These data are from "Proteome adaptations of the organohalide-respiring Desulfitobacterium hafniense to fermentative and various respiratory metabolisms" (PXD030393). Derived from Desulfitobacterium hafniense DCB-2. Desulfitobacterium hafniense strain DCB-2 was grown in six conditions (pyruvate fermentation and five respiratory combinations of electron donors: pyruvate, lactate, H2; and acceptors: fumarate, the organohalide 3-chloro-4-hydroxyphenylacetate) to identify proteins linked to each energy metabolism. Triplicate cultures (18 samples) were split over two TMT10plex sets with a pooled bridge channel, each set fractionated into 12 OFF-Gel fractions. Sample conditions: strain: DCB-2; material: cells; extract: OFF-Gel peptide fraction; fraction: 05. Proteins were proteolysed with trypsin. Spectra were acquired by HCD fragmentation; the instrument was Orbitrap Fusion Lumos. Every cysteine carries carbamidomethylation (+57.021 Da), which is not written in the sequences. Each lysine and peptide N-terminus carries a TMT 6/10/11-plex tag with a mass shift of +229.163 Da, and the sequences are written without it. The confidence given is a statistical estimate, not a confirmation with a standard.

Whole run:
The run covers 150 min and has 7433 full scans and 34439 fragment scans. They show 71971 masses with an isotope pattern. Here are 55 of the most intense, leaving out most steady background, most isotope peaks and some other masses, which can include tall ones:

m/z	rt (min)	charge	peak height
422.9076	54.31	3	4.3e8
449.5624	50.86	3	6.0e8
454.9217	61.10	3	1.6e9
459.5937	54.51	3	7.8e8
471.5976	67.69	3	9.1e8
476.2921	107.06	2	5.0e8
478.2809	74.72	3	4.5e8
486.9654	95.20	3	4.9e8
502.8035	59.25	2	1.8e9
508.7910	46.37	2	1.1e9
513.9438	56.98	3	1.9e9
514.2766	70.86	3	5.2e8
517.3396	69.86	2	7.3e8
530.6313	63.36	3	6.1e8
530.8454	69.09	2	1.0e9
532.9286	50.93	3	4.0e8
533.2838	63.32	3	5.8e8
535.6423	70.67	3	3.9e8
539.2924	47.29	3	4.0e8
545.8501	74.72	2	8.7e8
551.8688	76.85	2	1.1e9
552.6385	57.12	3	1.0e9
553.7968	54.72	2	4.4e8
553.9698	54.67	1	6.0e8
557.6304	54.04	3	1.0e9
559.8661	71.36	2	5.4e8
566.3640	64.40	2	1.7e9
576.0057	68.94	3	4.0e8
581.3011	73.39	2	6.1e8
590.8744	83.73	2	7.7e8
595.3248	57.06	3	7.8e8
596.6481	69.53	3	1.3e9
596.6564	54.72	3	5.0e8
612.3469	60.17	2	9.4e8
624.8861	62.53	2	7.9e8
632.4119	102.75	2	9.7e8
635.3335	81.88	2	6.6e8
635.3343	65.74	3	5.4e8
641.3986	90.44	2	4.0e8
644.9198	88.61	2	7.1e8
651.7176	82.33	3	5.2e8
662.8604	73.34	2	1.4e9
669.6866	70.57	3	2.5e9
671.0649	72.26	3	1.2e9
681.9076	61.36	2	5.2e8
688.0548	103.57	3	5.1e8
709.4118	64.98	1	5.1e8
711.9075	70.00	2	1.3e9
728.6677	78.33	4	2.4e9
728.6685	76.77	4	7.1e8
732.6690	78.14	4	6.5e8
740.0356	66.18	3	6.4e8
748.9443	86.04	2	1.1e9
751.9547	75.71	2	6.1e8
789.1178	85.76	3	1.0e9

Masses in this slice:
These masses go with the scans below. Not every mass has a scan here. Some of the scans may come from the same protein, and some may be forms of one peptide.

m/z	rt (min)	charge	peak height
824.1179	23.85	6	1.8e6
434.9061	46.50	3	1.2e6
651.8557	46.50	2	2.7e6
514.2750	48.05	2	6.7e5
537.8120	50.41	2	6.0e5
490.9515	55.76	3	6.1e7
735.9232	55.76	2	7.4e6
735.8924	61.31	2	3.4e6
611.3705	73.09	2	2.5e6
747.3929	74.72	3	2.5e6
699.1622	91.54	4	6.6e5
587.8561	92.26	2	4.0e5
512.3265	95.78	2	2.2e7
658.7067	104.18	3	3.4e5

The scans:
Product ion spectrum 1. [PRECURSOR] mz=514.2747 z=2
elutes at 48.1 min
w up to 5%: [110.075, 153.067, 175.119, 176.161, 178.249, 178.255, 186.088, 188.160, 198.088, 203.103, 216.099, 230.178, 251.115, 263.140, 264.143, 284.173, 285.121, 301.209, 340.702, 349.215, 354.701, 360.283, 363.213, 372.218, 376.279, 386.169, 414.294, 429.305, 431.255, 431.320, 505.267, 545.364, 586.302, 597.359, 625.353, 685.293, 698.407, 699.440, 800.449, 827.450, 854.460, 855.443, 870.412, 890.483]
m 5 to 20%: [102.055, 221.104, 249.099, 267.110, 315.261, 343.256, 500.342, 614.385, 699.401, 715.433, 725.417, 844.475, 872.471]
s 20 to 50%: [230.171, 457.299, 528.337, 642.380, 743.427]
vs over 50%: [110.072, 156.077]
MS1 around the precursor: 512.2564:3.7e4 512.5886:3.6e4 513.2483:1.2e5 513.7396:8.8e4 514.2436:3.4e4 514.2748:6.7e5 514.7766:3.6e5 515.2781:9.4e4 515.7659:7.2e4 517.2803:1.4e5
Assignments:
156.077: y1 +H
285.121: y2 +E
386.169: y3 +T
685.293: y6 +NAN
343.256: b1 +I
457.299: b2 +N
528.337: b3 +A
642.380: b4 +N
743.427: b5 +T
872.471: b6 +E
267.110: y2-H2O
625.353: b4-NH3
725.417: b5-H2O
854.460: b6-H2O
855.443: b6-NH3
315.261: a1
429.305: a2
500.342: a3
614.385: a4
715.433: a5
844.475: a6
505.267: precursor-H2O^2
186.088: internal-NA
198.088: internal-NT-H2O
216.099: internal-NT
102.055: immonium E
110.072: immonium H
230.171: tag ion
Suggested sequence: INANTEH (prob. 98%)
Source protein: Rhodanese domain protein (Dhaf_1225, B8G167)

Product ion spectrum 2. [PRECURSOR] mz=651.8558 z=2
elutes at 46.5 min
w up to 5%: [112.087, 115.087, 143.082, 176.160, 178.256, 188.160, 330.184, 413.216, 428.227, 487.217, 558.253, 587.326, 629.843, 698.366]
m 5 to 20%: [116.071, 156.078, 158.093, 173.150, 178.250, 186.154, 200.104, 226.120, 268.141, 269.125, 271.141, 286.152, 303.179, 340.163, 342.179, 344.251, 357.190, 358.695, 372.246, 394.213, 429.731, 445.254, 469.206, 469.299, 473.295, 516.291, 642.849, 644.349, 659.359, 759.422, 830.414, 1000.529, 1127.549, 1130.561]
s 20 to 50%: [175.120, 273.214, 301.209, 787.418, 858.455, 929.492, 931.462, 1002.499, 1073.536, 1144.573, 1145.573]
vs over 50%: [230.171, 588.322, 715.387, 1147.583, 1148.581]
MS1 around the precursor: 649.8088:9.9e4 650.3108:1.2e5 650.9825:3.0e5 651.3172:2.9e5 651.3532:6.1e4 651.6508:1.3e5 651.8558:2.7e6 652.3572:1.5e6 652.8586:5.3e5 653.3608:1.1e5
Assignments:
175.120: y1 +R
303.179: y2 +Q
445.254: y4 +AA
516.291: y5 +A
587.326: y6 +A
644.349: y7 +G
715.387: y8 +A
830.414: y9 +D
931.462: y10 +T
1002.499: y11 +A
301.209: b1 +A
372.246: b2 +A
473.295: b3 +T
588.322: b4 +D
659.359: b5 +A
787.418: b7 +GA
858.455: b8 +A
929.492: b9 +A
1000.529: b10 +A
158.093: y1-NH3
286.152: y2-NH3
357.190: y3-NH3
428.227: y4-NH3
698.366: b6-H2O
273.214: a1
344.251: a2
759.422: a7
642.849: precursor-H2O^2
115.087: internal-AA-CO
143.082: internal-AA
200.104: internal-AQ
271.141: internal-AAQ
342.179: internal-AAAQ
112.087: immonium R-NH3
230.171: tag ion
Suggested sequence: AATDAGAAAAQR (prob. 99%)
Source protein: Microcompartments protein (Dhaf_0357, B8G1Q1)

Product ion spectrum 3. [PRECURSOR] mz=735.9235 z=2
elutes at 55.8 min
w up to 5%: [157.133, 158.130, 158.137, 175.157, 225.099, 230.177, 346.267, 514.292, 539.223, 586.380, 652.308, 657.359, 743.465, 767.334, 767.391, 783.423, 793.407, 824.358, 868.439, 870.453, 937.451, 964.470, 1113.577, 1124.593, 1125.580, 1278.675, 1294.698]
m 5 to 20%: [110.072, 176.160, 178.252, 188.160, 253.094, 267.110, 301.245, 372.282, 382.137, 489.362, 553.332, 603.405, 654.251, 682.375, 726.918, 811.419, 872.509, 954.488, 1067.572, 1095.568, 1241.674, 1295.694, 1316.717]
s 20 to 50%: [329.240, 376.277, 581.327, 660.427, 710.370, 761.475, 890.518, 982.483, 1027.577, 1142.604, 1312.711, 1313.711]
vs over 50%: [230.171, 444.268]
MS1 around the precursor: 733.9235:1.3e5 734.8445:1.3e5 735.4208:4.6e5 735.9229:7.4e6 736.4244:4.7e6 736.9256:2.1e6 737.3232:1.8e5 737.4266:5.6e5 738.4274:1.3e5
Assignments:
376.277: y1 +K
489.362: y2 +I
603.405: y3 +N
660.427: y4 +G
761.475: y5 +T
890.518: y6 +E
1027.577: y7 +H
514.292: y7^2
1142.604: y8 +D
329.240: b1 +V
444.268: b2 +D
581.327: b3 +H
710.370: b4 +E
811.419: b5 +T
868.439: b6 +G
982.483: b7 +N
1095.568: b8 +I
586.380: y3-NH3
743.465: y5-H2O
872.509: y6-H2O
1124.593: y8-H2O
1125.580: y8-NH3
793.407: b5-H2O
964.470: b7-H2O
301.245: a1
553.332: a3
682.375: a4
783.423: a5
954.488: a7
1067.572: a8
726.918: precursor-H2O^2
225.099: internal-DH-CO
253.094: internal-DH
267.110: internal-HE
382.137: internal-DHE
110.072: immonium H
230.171: tag ion
Suggested sequence: VDHETGNIK (prob. 99%)
Source protein: Rhodanese domain protein (Dhaf_1225, B8G167)

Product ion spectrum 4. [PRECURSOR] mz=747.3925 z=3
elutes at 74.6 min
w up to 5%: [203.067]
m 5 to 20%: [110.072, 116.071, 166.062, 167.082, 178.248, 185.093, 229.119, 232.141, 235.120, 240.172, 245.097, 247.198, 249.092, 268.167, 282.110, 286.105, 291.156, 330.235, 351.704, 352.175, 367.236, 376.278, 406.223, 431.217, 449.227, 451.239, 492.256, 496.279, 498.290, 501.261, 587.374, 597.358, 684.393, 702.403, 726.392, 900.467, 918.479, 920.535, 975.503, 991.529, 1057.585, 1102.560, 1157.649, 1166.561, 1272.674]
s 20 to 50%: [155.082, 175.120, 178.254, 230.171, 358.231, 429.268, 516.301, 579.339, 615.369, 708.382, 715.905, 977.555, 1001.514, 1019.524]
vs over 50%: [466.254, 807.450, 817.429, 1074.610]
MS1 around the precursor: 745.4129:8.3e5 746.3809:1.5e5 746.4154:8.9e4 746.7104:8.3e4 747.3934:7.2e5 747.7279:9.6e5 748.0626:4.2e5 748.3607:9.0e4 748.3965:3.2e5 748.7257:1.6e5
Assignments:
175.120: y1 +R
232.141: y2 +G
466.254: y4 +PH
579.339: y5 +L
708.382: y6 +E
807.450: y7 +V
920.535: y8 +I
977.555: y9 +G
1074.610: y10 +P
358.231: b1 +Q
429.268: b2 +A
516.301: b3 +S
615.369: b4 +V
702.403: b5 +S
817.429: b6 +D
918.479: b7 +T
1019.524: b8 +T
1166.561: b9 +M(ox)
352.175: y3-NH3
449.227: y4-NH3
1057.585: y10-NH3
1157.649: y11-CH4SO
498.290: b3-H2O
597.358: b4-H2O
684.393: b5-H2O
900.467: b7-H2O
1001.514: b8-H2O
1102.560: b9-CH4SO
330.235: a1
587.374: a4
991.529: a8
155.082: internal-PG
203.067: internal-SD
229.119: internal-VE
235.120: internal-PH
245.097: internal-M(ox)P
249.092: internal-TM(ox)
268.167: internal-PGI
367.236: internal-PGIV
496.279: internal-PGIVE
110.072: immonium H
230.171: tag ion
Suggested sequence: QASVSDTTM(ox)PGIVELPHGR (prob. 99%)
Source protein: Molybdopterin oxidoreductase (Dhaf_4690, B8FXT6)

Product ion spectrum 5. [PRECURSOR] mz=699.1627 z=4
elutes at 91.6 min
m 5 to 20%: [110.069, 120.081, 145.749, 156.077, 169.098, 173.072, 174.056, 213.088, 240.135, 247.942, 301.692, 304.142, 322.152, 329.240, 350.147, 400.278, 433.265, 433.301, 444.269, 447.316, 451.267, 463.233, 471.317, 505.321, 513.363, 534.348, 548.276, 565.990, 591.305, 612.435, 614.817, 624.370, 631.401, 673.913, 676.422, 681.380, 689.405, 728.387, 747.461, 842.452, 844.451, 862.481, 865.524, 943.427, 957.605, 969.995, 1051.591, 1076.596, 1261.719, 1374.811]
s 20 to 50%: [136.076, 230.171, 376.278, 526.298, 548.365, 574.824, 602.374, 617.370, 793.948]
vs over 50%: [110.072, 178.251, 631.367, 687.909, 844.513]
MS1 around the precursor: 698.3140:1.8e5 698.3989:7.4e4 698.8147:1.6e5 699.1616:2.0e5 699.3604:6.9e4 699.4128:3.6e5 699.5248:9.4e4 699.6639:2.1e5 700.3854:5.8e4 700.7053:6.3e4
Assignments:
376.278: y1 +K
447.316: y2 +A
548.365: y3 +T
676.422: y4 +Q
747.461: y5 +A
844.513: y6 +P
957.605: y7 +I
865.524: b3 +KYD
433.265: b3^2
1051.591: b5 +GE
526.298: b5^2
574.824: b6^2 +P
1261.719: b7 +L
631.367: b7^2
1374.811: b8 +I
687.909: b8^2
793.948: b10^2 +PD
862.481: b11^2 +H
169.098: internal-PA
213.088: internal-PD
350.147: internal-PDH
463.233: internal-IPDH
110.072: immonium H
136.076: immonium Y
230.171: tag ion
Suggested sequence: KYDGEPLIPDHLIPAQTAK (prob. 99%)
Source protein: Molybdopterin oxidoreductase (Dhaf_4690, B8FXT6)

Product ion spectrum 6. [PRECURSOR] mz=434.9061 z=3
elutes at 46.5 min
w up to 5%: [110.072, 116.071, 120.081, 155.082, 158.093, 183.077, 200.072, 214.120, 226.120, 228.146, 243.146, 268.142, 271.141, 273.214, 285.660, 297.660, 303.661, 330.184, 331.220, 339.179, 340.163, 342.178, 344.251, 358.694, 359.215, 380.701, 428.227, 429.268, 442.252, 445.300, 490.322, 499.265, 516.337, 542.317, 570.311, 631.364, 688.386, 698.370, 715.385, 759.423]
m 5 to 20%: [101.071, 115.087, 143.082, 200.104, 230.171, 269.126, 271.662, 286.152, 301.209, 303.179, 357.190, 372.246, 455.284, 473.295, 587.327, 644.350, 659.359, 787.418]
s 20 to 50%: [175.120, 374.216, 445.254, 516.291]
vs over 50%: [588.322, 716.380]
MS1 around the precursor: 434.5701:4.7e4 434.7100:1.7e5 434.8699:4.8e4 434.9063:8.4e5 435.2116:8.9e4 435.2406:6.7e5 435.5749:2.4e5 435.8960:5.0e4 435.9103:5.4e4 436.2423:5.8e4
The same neutral mass as scan 2, in a different charge state and at about the same time. Recurring here: that scan's b7, y1, y2, y4, y5, y6, y7 and y8.
Assignments:
175.120: y1 +R
303.179: y2 +Q
374.216: y3 +A
445.254: y4 +A
516.291: y5 +A
587.327: y6 +A
644.350: y7 +G
715.385: y8 +A
301.209: b1 +A
372.246: b2 +A
473.295: b3 +T
588.322: b4 +D
659.359: b5 +A
716.380: b6 +G
787.418: b7 +A
158.093: y1-NH3
286.152: y2-NH3
357.190: y3-NH3
428.227: y4-NH3
499.265: y5-NH3
455.284: b3-H2O
570.311: b4-H2O
698.370: b6-H2O
273.214: a1
344.251: a2
445.300: a3
631.364: a5
688.386: a6
759.423: a7
115.087: internal-AA-CO
143.082: internal-AA
200.104: internal-AQ
214.120: internal-AAA
271.141: internal-AAQ
342.178: internal-AAAQ
101.071: immonium Q
230.171: tag ion
Suggested sequence: AATDAGAAAAQR (prob. 99%)
Source protein: Microcompartments protein (Dhaf_0357, B8G1Q1)

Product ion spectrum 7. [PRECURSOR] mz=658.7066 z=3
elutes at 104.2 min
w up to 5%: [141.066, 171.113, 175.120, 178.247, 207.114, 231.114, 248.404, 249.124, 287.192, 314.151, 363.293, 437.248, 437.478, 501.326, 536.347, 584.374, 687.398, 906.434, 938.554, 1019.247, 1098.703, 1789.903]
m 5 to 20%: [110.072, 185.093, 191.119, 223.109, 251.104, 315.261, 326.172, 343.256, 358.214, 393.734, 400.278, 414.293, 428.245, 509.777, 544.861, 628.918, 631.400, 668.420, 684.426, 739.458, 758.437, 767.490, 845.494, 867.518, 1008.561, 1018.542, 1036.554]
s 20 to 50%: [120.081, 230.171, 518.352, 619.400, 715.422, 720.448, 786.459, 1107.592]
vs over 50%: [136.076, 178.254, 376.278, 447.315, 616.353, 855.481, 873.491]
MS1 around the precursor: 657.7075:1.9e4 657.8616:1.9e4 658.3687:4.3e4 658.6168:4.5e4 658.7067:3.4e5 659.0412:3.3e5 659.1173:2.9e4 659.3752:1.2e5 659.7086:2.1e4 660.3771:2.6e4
Assignments:
376.278: y1 +K
447.315: y2 +A
518.352: y3 +A
619.400: y4 +T
720.448: y5 +T
867.518: y6 +F
938.554: y7 +A
287.192: b1 +G
400.278: b2 +I
501.326: b3 +T
616.353: b4 +D
715.422: b5 +V
786.459: b6 +A
873.491: b7 +S
1036.554: b8 +Y
1107.592: b9 +A
855.481: b7-H2O
1018.542: b8-H2O
845.494: a7
1008.561: a8
171.113: internal-VA
223.109: internal-SY-CO
231.114: internal-FT-H2O
249.124: internal-FT
251.104: internal-SY
120.081: immonium F
136.076: immonium Y
230.171: tag ion
Suggested sequence: GITDVASYAFTTAAK (prob. 99%)
Source protein: Glycosyl transferase family 2 (Dhaf_4180, B8FTU6)

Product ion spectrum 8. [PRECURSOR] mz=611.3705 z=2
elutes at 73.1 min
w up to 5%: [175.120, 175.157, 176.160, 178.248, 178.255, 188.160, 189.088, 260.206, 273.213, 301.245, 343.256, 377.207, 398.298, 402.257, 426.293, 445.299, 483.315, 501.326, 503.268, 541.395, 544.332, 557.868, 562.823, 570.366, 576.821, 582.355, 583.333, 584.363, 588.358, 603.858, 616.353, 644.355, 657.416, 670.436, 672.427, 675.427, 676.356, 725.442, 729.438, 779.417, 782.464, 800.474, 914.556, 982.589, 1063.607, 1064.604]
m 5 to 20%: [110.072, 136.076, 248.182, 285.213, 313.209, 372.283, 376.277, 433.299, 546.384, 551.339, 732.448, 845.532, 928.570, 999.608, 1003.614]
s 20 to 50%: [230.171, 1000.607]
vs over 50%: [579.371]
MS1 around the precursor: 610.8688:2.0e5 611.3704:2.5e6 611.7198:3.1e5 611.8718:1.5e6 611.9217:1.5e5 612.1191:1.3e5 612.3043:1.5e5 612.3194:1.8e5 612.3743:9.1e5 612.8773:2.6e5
Assignments:
376.277: y1 +K
433.299: y2 +G
546.384: y3 +I
675.427: y4 +E
732.448: y5 +G
845.532: y6 +I
377.207: b1 +M(ox)
676.356: b4 +IGE
657.416: y4-H2O
426.293: b2-CH4SO
483.315: b3-CH4SO
725.442: b5-CH4SO
782.464: b6-CH4SO
579.371: precursor-CH4SO^2
230.171: tag ion
Suggested sequence: M(ox)IGEIGK (prob. 99%)
Source protein: Rhodanese domain protein (Dhaf_1225, B8G167)

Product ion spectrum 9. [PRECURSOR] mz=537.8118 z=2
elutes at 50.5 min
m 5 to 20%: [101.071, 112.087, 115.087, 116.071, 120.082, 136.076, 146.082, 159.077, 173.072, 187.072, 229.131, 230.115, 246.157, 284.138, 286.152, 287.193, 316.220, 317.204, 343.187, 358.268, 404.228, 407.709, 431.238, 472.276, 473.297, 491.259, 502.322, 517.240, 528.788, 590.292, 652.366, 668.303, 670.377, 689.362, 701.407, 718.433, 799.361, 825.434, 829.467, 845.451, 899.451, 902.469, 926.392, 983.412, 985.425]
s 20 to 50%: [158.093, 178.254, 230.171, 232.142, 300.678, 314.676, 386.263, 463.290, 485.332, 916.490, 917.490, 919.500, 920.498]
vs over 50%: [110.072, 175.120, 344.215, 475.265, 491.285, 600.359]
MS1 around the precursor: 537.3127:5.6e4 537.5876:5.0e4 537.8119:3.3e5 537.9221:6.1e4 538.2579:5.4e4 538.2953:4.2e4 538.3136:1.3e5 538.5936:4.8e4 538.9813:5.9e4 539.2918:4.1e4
Assignments:
175.120: y1 +R
246.157: y2 +A
475.265: y4 +TQ
590.292: y5 +D
689.362: y6 +V
287.193: b1 +G
386.263: b2 +V
485.332: b3 +V
600.359: b4 +D
701.407: b5 +T
829.467: b6 +Q
158.093: y1-NH3
229.131: y2-NH3
358.268: a2
101.071: immonium Q
112.087: immonium R-NH3
230.171: tag ion
Suggested sequence: GVVDTQAR (prob. 99%)
Source protein: Sulfoacetaldehyde acetyltransferase (Dhaf_4634, B8FXN4)

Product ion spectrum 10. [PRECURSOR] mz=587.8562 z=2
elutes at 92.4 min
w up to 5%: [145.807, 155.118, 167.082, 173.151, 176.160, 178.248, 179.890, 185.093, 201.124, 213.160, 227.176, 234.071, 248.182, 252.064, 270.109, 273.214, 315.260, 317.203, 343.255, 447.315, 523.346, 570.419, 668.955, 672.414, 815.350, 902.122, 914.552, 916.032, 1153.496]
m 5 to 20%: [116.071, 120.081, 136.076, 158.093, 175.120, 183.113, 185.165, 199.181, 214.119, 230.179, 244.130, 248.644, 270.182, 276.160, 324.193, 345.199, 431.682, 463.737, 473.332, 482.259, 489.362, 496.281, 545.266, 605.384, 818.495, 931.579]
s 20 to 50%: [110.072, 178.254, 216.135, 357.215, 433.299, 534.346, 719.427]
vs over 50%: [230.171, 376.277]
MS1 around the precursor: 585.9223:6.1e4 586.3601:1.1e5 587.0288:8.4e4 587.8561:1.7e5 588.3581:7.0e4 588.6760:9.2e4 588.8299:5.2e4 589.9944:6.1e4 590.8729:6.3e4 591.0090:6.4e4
Assignments: none
Suggested sequence: no confident match

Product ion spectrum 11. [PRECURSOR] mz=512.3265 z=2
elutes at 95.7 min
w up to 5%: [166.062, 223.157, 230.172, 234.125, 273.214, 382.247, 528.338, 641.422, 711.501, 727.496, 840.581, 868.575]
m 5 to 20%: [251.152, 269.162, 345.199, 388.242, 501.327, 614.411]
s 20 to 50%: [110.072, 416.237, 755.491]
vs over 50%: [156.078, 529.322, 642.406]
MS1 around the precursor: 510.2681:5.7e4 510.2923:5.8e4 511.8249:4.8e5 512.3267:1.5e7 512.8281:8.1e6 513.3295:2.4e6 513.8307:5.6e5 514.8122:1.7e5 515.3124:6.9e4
Assignments:
156.078: y1 +H
269.162: y2 +L
382.247: y3 +L
345.199: b1 +D
416.237: b2 +A
529.322: b3 +L
642.406: b4 +I
755.491: b5 +L
868.575: b6 +L
251.152: y2-H2O
388.242: a2
501.327: a3
614.411: a4
727.496: a5
840.581: a6
110.072: immonium H
230.172: tag ion
Suggested sequence: DALILLH (prob. 99%)
Source protein: Rhodanese domain protein (Dhaf_1225, B8G167)

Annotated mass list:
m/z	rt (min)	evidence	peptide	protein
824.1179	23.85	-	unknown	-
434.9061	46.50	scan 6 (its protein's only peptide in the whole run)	AATDAGAAAAQR	Microcompartments protein (B8G1Q1) (rests on one peptide)
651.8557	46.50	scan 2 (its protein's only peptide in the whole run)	AATDAGAAAAQR	Microcompartments protein (B8G1Q1) (rests on one peptide)
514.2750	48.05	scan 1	INANTEH	Rhodanese domain protein (B8G167)
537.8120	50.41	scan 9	GVVDTQAR	Sulfoacetaldehyde acetyltransferase (B8FXN4)
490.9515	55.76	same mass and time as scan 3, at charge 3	VDHETGNIK	Rhodanese domain protein (B8G167)
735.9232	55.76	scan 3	VDHETGNIK	Rhodanese domain protein (B8G167)
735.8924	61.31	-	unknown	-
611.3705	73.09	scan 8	M(ox)IGEIGK	Rhodanese domain protein (B8G167)
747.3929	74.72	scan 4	QASVSDTTM(ox)PGIVELPHGR	Molybdopterin oxidoreductase (B8FXT6)
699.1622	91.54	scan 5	KYDGEPLIPDHLIPAQTAK	Molybdopterin oxidoreductase (B8FXT6)
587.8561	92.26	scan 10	unknown	-
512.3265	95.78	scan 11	DALILLH	Rhodanese domain protein (B8G167)
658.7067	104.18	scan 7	GITDVASYAFTTAAK	Glycosyl transferase family 2 (B8FTU6)

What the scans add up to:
- Scans 1, 3, 8 and 11: 4 peptides of Rhodanese domain protein (Dhaf_1225, B8G167). These scans cover residues 119-125, 167-173, 183-189 and 200-208 of its 284 residues.
- Scans 4 and 5: 2 peptides of Molybdopterin oxidoreductase (Dhaf_4690, B8FXT6). These scans cover residues 784-802 and 843-861 of its 863 residues.